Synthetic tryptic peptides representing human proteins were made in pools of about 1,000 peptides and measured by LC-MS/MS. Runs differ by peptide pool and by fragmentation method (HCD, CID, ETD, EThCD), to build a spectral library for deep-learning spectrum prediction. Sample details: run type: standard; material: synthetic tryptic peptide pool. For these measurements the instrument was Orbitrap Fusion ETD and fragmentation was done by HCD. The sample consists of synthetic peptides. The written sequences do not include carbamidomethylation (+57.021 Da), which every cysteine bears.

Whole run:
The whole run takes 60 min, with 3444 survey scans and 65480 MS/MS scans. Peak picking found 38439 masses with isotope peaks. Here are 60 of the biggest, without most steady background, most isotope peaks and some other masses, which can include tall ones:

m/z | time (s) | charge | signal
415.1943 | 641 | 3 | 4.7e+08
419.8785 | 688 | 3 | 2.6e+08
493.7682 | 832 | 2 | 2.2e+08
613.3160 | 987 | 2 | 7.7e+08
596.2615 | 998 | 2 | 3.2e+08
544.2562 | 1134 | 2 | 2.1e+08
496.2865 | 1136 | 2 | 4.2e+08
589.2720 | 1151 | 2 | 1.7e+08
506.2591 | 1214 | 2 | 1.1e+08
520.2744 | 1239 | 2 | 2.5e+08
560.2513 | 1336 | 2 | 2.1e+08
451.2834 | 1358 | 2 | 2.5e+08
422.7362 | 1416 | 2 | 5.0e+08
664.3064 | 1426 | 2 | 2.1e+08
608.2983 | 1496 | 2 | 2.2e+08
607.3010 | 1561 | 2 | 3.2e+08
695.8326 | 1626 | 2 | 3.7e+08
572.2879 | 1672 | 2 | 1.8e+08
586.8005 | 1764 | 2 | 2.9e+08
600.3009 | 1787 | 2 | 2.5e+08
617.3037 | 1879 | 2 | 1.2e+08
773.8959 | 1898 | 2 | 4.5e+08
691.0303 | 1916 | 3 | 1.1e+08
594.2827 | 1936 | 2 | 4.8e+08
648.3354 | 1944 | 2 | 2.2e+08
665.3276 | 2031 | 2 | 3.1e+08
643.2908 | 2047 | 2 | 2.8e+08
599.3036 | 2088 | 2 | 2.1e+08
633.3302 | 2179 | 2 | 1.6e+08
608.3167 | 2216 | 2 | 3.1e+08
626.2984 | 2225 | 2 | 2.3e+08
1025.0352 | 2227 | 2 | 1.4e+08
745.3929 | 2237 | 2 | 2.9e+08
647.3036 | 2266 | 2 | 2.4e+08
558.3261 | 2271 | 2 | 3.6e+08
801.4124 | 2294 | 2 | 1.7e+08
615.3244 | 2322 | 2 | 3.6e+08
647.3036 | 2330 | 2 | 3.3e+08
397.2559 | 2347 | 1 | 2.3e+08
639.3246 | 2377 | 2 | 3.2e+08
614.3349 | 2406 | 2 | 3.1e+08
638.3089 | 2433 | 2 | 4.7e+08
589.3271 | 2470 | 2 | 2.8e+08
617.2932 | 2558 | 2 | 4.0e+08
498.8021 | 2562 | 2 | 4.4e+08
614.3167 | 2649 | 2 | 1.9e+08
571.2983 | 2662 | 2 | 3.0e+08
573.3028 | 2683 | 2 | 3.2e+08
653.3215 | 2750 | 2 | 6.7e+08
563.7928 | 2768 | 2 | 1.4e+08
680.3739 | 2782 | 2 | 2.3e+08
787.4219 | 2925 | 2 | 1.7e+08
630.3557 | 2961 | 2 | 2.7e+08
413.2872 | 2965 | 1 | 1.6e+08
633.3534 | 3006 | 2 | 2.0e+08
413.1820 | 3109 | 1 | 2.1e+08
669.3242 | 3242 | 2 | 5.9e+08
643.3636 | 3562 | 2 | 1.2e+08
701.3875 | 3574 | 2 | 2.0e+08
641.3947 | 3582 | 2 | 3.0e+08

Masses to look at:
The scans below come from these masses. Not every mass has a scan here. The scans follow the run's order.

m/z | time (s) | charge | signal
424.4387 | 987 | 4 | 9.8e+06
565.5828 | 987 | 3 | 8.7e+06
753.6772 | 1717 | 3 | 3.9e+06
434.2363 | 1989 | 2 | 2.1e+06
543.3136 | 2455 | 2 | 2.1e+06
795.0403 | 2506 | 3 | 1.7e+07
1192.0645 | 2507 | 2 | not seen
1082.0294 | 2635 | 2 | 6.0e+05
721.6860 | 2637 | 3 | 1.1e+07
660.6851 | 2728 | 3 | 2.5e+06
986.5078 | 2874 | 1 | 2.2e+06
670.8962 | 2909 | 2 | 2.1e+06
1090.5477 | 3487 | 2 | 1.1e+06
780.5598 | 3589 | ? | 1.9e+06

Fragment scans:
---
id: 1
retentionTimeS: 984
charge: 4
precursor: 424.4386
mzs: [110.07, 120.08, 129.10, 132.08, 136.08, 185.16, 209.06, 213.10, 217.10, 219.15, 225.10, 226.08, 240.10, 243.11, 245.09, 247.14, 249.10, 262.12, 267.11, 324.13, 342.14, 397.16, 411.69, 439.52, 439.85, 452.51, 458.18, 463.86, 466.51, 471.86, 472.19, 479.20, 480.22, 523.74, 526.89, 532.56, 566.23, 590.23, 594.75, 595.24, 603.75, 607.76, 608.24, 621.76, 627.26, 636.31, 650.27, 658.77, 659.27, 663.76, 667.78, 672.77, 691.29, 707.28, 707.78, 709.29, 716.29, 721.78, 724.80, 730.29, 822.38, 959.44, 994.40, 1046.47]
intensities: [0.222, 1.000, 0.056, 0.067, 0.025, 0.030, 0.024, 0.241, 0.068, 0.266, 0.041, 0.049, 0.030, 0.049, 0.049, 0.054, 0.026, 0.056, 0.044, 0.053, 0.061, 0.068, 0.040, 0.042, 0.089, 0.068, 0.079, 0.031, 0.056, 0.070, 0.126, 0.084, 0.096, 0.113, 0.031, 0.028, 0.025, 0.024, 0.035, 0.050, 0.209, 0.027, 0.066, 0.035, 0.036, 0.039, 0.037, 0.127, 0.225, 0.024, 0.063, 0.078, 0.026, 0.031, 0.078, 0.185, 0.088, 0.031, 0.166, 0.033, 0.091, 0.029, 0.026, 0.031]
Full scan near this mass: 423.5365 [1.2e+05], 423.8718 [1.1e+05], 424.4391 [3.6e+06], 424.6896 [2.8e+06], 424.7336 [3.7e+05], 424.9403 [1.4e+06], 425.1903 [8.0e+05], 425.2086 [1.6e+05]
Peak labels:
- 110.07: Imm-H
- 120.08: Imm-F
- 213.10: y2
- 219.15: a2
- 225.10: int SH
- 240.10: y4 2+
- 243.11: int NQ
- 247.14: b2
- 249.10: int EH-H2O
- 262.12: int FN
- 267.11: int EH
- 324.13: y3-H2O
- 342.14: y3
- 411.69: y7 2+
- 479.20: y4
- 480.22: y8 2+
- 523.74: y9 2+
- 532.56: y13 3+
- 590.23: y5-H2O
- 594.75: y10-H2O 2+
- 595.24: y10-H2O 2+ iso1
- 603.75: y10 2+
- 608.24: y5
- 658.77: y11-H2O 2+
- 659.27: y11-NH3 2+
- 667.78: y11 2+
- 691.29: y6-H2O
- 709.29: y6
- 716.29: y12-NH3 2+
- 724.80: y12 2+
- 822.38: y7
- 959.44: y8
- 1046.47: y9
Putative peptide: VFNQCSHLTEHEHG [99%]

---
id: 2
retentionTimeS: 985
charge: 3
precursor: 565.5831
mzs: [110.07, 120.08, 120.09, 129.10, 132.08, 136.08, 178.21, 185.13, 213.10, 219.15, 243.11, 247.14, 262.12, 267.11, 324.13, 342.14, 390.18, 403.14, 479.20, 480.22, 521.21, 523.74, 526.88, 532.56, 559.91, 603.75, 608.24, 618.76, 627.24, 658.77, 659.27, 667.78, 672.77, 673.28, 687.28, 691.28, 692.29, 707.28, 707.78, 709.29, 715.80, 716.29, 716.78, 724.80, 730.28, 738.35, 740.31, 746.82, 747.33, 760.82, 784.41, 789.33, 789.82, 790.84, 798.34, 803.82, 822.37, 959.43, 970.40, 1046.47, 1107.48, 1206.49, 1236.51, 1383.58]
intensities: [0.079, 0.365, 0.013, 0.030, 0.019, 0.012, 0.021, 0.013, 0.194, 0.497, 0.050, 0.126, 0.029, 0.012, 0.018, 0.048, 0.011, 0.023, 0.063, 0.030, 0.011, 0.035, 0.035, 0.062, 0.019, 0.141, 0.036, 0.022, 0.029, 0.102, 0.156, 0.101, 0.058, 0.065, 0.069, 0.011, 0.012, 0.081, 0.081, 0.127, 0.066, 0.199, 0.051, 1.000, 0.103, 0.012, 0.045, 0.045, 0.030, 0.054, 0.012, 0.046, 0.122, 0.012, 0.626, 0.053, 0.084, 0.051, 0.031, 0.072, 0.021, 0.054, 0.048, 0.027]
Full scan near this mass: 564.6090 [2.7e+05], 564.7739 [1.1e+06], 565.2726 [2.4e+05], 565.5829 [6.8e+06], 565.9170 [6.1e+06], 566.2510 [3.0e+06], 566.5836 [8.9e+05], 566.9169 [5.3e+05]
The same neutral mass as scan 1, at another charge and at about the same time. The peaks in common include scan 1's y8, y8 2+, y9, y9 2+, y10 2+, y11 2+, y12 2+ and y13 3+.
Peak labels:
- 110.07: Imm-H
- 120.08: Imm-F
- 213.10: y2
- 219.15: a2
- 243.11: int NQ
- 247.14: b2
- 262.12: int FN
- 267.11: int EH
- 324.13: y3-H2O
- 342.14: y3
- 390.18: int FNQ
- 403.14: int NQC
- 479.20: y4
- 480.22: y8 2+
- 523.74: y9 2+
- 532.56: y13 3+
- 559.91: p-NH3 3+
- 603.75: y10 2+
- 608.24: y5
- 658.77: y11-H2O 2+
- 659.27: y11-NH3 2+
- 667.78: y11 2+
- 691.28: y6-H2O
- 709.29: y6
- 715.80: y12-H2O 2+
- 716.29: y12-NH3 2+
- 716.78: y12-NH3 2+ iso1
- 724.80: y12 2+
- 789.33: y13-H2O 2+
- 789.82: y13-NH3 2+
- 798.34: y13 2+
- 822.37: y7
- 959.43: y8
- 1046.47: y9
- 1206.49: y10
Putative peptide: VFNQCSHLTEHEHG [99%]

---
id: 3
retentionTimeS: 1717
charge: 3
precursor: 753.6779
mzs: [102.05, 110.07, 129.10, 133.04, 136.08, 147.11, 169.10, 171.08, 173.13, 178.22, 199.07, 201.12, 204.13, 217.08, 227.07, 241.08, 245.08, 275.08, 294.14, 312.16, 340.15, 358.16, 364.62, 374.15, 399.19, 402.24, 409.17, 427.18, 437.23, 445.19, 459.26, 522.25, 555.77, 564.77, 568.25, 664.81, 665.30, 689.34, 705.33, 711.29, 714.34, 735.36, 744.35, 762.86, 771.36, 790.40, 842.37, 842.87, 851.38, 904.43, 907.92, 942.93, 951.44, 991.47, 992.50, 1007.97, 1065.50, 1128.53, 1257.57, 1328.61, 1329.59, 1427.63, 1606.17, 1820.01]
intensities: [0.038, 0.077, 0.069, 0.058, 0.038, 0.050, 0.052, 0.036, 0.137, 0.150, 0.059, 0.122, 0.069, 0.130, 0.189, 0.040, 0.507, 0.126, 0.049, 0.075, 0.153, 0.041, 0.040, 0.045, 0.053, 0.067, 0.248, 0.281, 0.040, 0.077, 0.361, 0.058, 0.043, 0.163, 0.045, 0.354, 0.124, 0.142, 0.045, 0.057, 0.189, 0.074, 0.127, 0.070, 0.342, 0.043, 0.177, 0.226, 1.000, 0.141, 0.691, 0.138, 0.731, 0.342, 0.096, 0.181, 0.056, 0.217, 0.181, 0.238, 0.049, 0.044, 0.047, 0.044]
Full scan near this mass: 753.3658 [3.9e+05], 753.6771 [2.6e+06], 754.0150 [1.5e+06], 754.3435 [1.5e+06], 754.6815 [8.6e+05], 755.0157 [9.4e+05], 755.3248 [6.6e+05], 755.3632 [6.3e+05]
Peak labels:
- 102.05: a1
- 110.07: Imm-H
- 129.10: y1-H2O
- 133.04: Imm-C(cam)
- 147.11: y1
- 173.13: int LS-CO
- 201.12: int LS
- 204.13: y2
- 217.08: a2
- 227.07: b2-H2O
- 245.08: b2
- 275.08: int CN
- 340.15: b3-H2O
- 358.16: b3
- 374.15: int CNV
- 402.24: y4
- 427.18: b4-H2O
- 445.19: b4
- 459.26: y5
- 555.77: y11-H2O 2+
- 564.77: y11 2+
- 664.81: y13 2+
- 665.30: y13 2+ iso1
- 689.34: y7
- 705.33: y14-H2O 2+
- 714.34: y14 2+
- 762.86: y15-NH3 2+
- 771.36: y15 2+
- 790.40: y8
- 842.37: y16-H2O 2+
- 842.87: y16-NH3 2+
- 851.38: y16 2+
- 904.43: y9
- 907.92: y17 2+
- 942.93: y18-NH3 2+
- 951.44: y18 2+
- 991.47: y10
- 1007.97: y19 2+
- 1065.50: y20 2+
- 1128.53: y11
- 1257.57: y12
- 1328.61: y13
- 1329.59: y13 iso1
Putative peptide: EDLSLCNVAEHSNTTEGPTGK [99%]

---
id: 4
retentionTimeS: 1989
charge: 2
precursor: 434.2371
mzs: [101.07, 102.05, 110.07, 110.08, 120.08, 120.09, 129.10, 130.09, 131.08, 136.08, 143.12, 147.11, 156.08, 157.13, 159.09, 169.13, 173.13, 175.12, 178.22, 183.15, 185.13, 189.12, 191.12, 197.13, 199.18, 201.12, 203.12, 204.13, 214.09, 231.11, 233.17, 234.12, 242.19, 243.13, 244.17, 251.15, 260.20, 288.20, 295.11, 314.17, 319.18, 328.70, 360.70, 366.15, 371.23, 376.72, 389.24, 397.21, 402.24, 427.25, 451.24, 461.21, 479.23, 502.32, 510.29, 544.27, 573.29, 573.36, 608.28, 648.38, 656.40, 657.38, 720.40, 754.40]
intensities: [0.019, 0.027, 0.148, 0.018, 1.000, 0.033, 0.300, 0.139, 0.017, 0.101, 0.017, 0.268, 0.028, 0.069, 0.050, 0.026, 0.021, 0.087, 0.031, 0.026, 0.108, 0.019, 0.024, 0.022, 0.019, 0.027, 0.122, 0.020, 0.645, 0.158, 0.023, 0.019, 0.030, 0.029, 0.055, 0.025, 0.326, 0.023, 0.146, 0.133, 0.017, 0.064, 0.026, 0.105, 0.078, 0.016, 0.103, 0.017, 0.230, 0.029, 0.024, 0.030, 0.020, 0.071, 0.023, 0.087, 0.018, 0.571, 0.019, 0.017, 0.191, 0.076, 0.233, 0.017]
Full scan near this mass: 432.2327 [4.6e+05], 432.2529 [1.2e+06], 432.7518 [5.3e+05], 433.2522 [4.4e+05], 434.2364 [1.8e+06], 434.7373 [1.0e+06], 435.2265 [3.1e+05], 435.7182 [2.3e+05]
Peak labels:
- 102.05: Imm-E
- 120.08: Imm-F
- 129.10: y1-H2O
- 130.09: y1-NH3
- 147.11: y1
- 157.13: int AL-CO
- 185.13: int AL
- 231.11: b2-CH4SO
- 242.19: y2-H2O
- 243.13: int LE
- 260.20: y2
- 295.11: b2
- 314.17: int ALE
- 328.70: y6-CH4SO 2+
- 360.70: y6 2+
- 366.15: b3
- 371.23: y3-H2O
- 389.24: y3
- 402.24: p-CH4SO 2+
- 427.25: int ALEL
- 451.24: a4
- 461.21: int M[Oxidation]ALE
- 479.23: b4
- 502.32: y4
- 544.27: b5-CH4SO
- 573.36: y5
- 656.40: y6-CH4SO
- 720.40: y6
Putative peptide: FM[Oxidation]ALELK [99%]

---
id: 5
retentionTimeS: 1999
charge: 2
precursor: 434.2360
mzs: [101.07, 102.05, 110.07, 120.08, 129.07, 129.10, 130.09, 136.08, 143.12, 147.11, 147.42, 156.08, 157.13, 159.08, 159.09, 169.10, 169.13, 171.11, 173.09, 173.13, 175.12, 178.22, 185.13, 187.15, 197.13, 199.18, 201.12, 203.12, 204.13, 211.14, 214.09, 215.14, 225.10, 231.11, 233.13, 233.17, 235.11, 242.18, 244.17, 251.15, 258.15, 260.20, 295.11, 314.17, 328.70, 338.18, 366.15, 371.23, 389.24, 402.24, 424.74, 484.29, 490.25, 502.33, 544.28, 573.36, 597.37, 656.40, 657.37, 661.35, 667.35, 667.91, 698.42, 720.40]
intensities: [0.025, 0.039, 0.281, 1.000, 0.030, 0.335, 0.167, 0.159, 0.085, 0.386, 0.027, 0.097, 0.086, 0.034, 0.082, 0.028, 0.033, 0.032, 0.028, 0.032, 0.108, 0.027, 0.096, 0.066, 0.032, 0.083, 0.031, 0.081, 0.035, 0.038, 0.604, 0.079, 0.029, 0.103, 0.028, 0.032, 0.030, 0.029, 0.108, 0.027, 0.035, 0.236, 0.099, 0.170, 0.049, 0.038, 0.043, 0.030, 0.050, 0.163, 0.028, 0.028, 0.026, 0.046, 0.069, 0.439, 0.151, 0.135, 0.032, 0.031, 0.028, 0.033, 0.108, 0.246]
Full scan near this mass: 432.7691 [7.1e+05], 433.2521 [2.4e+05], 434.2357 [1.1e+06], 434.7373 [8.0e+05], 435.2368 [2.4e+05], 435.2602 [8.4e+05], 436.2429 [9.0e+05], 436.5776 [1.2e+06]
The same precursor as scan 4 and at about the same time. Recurring here: scan 4's b2, b3, y1, y2, y3, y4, y5 and y6.
Peak labels:
- 102.05: Imm-E
- 120.08: Imm-F
- 129.10: y1-H2O
- 130.09: y1-NH3
- 147.11: y1
- 231.11: b2-CH4SO
- 242.18: y2-H2O
- 260.20: y2
- 295.11: b2
- 314.17: int ALE
- 366.15: b3
- 371.23: y3-H2O
- 389.24: y3
- 402.24: p-CH4SO 2+
- 502.33: y4
- 544.28: b5-CH4SO
- 573.36: y5
- 656.40: y6-CH4SO
- 720.40: y6
Putative peptide: FM[Oxidation]ALELK [99%]

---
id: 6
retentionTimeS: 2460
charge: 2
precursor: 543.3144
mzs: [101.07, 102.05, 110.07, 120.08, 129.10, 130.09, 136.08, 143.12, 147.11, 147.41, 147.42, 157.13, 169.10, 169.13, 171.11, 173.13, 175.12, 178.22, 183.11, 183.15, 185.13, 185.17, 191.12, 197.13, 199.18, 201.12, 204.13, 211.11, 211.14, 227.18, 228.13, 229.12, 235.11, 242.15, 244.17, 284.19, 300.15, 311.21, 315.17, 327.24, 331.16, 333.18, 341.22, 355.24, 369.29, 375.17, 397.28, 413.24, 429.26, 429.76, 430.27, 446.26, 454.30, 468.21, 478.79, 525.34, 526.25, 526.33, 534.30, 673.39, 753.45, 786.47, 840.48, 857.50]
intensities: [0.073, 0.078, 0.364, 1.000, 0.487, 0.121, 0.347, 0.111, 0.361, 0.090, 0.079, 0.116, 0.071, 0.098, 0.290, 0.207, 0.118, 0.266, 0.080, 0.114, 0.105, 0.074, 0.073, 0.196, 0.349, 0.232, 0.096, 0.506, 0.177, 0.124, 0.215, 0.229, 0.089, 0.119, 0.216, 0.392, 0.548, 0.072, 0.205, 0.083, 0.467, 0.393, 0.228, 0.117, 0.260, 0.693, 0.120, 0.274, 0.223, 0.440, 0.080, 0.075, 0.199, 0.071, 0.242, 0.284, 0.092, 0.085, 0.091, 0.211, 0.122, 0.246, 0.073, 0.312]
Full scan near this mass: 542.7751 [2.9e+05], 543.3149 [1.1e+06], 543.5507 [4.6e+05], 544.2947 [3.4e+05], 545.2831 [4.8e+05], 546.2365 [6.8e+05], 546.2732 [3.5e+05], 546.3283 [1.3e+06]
Peak labels:
- 101.07: Imm-Q
- 129.10: y1-H2O
- 130.09: y1-NH3
- 147.11: y1
- 201.12: a2
- 204.13: y2
- 211.11: b2-H2O
- 229.12: b2
- 300.15: b3
- 355.24: int LLQ
- 413.24: b4
- 429.26: y8 2+
- 534.30: p-H2O 2+
- 673.39: y6
- 786.47: y7
- 840.48: y8-NH3
- 857.50: y8
Putative peptide: DLALLQLDGK [85%]; other [15%]

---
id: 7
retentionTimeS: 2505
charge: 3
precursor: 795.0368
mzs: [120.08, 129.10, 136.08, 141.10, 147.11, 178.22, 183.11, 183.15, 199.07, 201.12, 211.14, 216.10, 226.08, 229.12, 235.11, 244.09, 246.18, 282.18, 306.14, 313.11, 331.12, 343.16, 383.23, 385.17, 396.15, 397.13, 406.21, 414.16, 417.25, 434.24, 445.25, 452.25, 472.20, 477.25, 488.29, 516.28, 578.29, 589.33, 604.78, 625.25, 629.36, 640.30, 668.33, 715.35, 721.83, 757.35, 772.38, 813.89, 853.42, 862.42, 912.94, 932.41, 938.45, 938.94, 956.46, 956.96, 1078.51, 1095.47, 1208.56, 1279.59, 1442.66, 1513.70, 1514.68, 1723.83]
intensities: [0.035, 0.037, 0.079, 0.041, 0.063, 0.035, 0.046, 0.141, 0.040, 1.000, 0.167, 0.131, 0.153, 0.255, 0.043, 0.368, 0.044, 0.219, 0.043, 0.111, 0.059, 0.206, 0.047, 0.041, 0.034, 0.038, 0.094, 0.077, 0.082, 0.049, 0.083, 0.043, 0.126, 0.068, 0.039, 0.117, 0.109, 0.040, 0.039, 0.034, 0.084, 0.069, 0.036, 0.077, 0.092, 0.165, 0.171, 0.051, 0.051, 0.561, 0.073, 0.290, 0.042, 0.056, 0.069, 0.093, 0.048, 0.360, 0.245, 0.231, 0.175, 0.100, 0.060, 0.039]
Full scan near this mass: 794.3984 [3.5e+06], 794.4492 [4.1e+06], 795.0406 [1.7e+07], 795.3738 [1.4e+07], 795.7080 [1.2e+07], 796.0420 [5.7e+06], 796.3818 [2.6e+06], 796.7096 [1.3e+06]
Peak labels:
- 129.10: y1-H2O
- 136.08: Imm-Y
- 147.11: y1
- 183.15: int PL-CO
- 201.12: a2
- 211.14: int PL
- 216.10: int NE-CO
- 226.08: int NE-H2O
- 229.12: b2
- 235.11: int AY
- 244.09: int NE
- 246.18: y2
- 282.18: int PLA
- 306.14: int AYA
- 313.11: int NES-H2O
- 331.12: int NES
- 343.16: b3
- 383.23: int TPLA
- 406.21: y3
- 445.25: int PLAY
- 472.20: b4
- 477.25: y4
- 516.28: int PLAYA
- 578.29: y5
- 604.78: y10 2+
- 629.36: int PLAYAL
- 640.30: y11 2+
- 715.35: y6
- 721.83: y12 2+
- 772.38: y7
- 813.89: y14 2+
- 862.42: y15 2+
- 912.94: y16 2+
- 932.41: y8
- 956.46: y17 2+
- 956.96: y17 2+ iso1
- 1095.47: y9
- 1208.56: y10
- 1279.59: y11
- 1442.66: y12
- 1513.70: y13
- 1514.68: y13 iso1
- 1723.83: y15
Putative peptide: DINESTPLAYALYCGHTACVK [90%]

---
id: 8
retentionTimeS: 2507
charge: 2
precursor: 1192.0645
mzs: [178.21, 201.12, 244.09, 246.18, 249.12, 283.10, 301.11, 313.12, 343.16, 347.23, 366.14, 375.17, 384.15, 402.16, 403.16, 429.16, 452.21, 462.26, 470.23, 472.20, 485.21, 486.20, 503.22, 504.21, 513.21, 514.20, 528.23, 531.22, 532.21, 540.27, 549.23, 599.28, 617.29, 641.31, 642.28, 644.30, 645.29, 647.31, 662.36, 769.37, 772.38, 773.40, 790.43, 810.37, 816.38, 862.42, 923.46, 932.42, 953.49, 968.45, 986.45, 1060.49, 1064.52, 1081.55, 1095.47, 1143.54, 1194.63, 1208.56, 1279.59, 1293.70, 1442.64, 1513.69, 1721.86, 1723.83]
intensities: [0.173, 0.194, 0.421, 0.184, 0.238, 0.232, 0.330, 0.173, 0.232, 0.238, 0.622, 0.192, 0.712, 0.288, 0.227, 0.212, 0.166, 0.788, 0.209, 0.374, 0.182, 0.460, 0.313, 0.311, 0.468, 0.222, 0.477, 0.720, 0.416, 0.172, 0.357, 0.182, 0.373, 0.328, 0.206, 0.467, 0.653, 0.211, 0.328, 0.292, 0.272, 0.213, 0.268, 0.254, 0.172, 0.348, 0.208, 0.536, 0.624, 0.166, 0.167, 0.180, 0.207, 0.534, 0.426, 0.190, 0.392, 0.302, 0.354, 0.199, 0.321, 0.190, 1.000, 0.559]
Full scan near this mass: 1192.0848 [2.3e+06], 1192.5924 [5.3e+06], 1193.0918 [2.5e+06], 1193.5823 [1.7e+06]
Same neutral mass as scan 7, at another charge and at about the same time. Recurring here: scan 7's y8, y9, y10, y11, y12, y13, y15 and y15 2+.
Peak labels:
- 201.12: a2
- 246.18: y2
- 343.16: b3
- 472.20: b4
- 642.28: b6-H2O
- 772.38: y7
- 773.40: y7 iso1
- 862.42: y15 2+
- 923.46: b9-H2O
- 932.42: y8
- 1095.47: y9
- 1208.56: y10
- 1279.59: y11
- 1442.64: y12
- 1513.69: y13
- 1723.83: y15
Putative peptide: DINESTPLAYALYCGHTACVK [90%]

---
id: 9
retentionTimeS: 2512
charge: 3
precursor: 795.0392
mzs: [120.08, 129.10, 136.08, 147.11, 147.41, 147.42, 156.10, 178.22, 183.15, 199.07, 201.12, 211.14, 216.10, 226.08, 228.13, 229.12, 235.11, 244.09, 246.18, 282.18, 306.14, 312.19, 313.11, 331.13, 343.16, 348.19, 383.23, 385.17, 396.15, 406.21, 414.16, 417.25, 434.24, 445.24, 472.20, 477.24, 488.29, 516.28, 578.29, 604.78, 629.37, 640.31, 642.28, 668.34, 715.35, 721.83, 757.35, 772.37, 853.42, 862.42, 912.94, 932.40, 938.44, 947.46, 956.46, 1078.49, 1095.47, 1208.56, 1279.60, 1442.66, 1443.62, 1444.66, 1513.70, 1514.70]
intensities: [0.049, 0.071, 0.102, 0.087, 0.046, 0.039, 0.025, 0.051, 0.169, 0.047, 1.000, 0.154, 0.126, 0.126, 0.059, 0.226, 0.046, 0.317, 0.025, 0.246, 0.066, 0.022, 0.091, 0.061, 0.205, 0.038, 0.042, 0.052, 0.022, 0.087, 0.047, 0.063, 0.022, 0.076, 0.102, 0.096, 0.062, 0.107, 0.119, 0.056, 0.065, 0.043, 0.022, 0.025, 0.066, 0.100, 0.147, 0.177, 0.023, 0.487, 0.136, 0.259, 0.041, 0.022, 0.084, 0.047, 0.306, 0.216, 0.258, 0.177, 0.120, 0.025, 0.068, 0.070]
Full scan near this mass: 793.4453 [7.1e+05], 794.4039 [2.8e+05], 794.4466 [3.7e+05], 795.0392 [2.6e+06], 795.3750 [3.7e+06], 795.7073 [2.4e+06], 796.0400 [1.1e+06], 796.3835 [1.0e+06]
Same precursor as scan 7 and at about the same time. Shared peaks include that scan's y11, y11 2+, y12, y12 2+, y13, y15 2+, y16 2+ and y17 2+.
Peak labels:
- 129.10: y1-H2O
- 136.08: Imm-Y
- 147.11: y1
- 183.15: int PL-CO
- 201.12: a2
- 211.14: int PL
- 216.10: int NE-CO
- 226.08: int NE-H2O
- 228.13: int IN
- 229.12: b2
- 235.11: int AY
- 244.09: int NE
- 246.18: y2
- 282.18: int PLA
- 306.14: int AYA
- 312.19: int TPL
- 313.11: int NES-H2O
- 331.13: int NES
- 343.16: b3
- 348.19: int LAY
- 383.23: int TPLA
- 406.21: y3
- 445.24: int PLAY
- 472.20: b4
- 477.24: y4
- 516.28: int PLAYA
- 578.29: y5
- 604.78: y10 2+
- 629.37: int PLAYAL
- 640.31: y11 2+
- 642.28: b6-H2O
- 715.35: y6
- 721.83: y12 2+
- 757.35: b7
- 772.37: y7
- 862.42: y15 2+
- 912.94: y16 2+
- 932.40: y8
- 947.46: y17-H2O 2+
- 956.46: y17 2+
- 1095.47: y9
- 1208.56: y10
- 1279.60: y11
- 1442.66: y12
- 1513.70: y13
- 1514.70: y13 iso1
Putative peptide: DINESTPLAYALYCGHTACVK [99%]

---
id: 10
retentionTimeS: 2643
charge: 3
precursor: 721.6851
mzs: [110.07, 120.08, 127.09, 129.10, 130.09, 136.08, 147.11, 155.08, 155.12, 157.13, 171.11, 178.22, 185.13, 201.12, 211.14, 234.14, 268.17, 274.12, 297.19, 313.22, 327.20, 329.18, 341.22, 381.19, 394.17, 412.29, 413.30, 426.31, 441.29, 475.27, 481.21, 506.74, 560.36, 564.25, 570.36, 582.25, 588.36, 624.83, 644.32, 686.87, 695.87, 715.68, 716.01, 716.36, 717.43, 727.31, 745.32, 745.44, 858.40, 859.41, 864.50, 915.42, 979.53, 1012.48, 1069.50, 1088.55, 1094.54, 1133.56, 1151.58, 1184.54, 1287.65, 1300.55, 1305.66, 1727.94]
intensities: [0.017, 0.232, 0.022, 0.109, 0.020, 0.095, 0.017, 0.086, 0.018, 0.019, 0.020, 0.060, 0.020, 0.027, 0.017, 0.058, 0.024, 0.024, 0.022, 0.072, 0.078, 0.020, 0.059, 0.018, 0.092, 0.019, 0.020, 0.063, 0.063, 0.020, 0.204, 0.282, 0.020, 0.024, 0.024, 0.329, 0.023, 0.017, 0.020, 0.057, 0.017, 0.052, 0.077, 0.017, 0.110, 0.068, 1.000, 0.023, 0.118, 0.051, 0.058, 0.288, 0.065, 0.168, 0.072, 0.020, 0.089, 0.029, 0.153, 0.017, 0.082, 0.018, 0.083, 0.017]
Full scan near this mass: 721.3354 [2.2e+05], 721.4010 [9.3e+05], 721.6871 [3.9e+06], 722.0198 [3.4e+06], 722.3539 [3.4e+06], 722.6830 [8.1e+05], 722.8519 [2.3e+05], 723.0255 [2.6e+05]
Peak labels:
- 120.08: Imm-F
- 127.09: int GP-CO
- 129.10: y1-H2O
- 130.09: y1-NH3
- 136.08: Imm-Y
- 147.11: y1
- 155.08: int GP
- 157.13: int LA-CO
- 171.11: int LG
- 185.13: int LA
- 234.14: y2
- 268.17: int PGI
- 313.22: b3
- 329.18: int ALGS
- 394.17: y3
- 426.31: b4
- 481.21: y4
- 506.74: y9 2+
- 564.25: y5-H2O
- 570.36: b6
- 582.25: y5
- 624.83: b12 2+
- 644.32: b13-H2O 2+
- 715.68: p-H2O 3+
- 716.01: p-NH3 3+
- 717.43: b7
- 727.31: y6-H2O
- 745.32: y6
- 858.40: y7
- 859.41: y7 iso1
- 864.50: b8
- 915.42: y8
- 979.53: b9
- 1012.48: y9
- 1069.50: y10
- 1094.54: b10
- 1133.56: b11-H2O
- 1151.58: b11
- 1184.54: y11
- 1287.65: b13-H2O
- 1305.66: b13
Putative peptide: KLALGSFFDDGPGIYTSCSK [99%]

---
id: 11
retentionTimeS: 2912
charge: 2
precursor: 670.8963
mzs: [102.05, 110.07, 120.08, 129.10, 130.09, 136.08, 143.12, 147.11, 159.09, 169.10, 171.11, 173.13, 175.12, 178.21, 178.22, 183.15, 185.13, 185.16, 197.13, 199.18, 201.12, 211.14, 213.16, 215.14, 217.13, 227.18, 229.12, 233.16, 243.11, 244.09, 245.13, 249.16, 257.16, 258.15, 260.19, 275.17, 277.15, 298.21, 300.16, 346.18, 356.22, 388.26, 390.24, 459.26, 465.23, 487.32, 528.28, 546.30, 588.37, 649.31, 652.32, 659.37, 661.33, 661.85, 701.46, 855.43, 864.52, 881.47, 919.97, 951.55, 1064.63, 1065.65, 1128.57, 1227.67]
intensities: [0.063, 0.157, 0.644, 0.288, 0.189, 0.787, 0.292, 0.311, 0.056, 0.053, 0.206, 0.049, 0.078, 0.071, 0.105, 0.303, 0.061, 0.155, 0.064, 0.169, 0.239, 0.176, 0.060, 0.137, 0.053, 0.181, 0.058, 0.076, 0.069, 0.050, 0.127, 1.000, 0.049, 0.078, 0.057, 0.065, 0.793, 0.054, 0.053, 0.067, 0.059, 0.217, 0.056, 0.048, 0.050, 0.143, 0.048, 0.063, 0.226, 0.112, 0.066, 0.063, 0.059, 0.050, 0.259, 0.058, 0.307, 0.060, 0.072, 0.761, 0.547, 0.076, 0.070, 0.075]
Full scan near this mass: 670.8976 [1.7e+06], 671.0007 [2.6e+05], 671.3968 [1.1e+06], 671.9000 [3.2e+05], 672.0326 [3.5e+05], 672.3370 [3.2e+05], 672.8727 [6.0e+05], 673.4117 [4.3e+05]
Peak labels:
- 129.10: y1-H2O
- 130.09: y1-NH3
- 136.08: Imm-Y
- 147.11: y1
- 173.13: int LS-CO
- 185.16: int VL-CO
- 197.13: int LT-H2O
- 201.12: int LS
- 213.16: int VL
- 215.14: int LT
- 249.16: a2
- 257.16: y2-H2O
- 258.15: y2-NH3
- 275.17: y2
- 277.15: b2
- 388.26: y3
- 390.24: b3
- 459.26: b4-H2O
- 465.23: int SYLT
- 487.32: y4
- 588.37: y5
- 701.46: y6
- 864.52: y7
- 951.55: y8
- 1064.63: y9
- 1065.65: y9 iso1
Putative peptide: LYLSYLTVLQK [99%]

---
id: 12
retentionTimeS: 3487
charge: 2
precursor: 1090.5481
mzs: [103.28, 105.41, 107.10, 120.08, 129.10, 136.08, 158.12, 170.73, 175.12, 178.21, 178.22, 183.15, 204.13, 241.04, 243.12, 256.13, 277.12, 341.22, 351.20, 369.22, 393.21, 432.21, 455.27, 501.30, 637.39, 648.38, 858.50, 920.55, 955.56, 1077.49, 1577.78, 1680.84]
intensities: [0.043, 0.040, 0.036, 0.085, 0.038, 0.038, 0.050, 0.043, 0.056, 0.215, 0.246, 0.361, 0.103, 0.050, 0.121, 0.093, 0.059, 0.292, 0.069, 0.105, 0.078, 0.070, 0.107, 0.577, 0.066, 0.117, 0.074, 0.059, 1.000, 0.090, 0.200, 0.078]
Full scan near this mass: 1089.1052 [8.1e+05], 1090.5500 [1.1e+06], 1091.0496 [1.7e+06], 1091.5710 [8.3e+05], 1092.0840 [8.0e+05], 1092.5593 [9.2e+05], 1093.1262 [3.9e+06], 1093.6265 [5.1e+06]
Peak labels:
- 120.08: Imm-F
- 129.10: y1-H2O
- 204.13: y2
- 256.13: b3
- 341.22: a4
- 351.20: b4-H2O
- 369.22: b4
- 455.27: int PPLF
- 501.30: y5
- 648.38: y6
- 858.50: y8
- 955.56: y9
- 1577.78: y14
Putative peptide: GPTIFSPFCSMPPLFPTVGK [90%]

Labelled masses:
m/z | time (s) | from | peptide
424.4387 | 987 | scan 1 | VFNQCSHLTEHEHG
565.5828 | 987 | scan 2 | VFNQCSHLTEHEHG
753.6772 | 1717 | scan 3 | EDLSLCNVAEHSNTTEGPTGK
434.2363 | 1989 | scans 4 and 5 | FM[Oxidation]ALELK
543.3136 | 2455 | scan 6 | DLALLQLDGK
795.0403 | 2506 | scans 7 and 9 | DINESTPLAYALYCGHTACVK
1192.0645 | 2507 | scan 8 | DINESTPLAYALYCGHTACVK
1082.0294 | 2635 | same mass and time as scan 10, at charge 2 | KLALGSFFDDGPGIYTSCSK
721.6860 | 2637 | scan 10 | KLALGSFFDDGPGIYTSCSK
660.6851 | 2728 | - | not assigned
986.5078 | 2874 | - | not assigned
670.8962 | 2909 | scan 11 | LYLSYLTVLQK
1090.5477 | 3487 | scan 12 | GPTIFSPFCSMPPLFPTVGK
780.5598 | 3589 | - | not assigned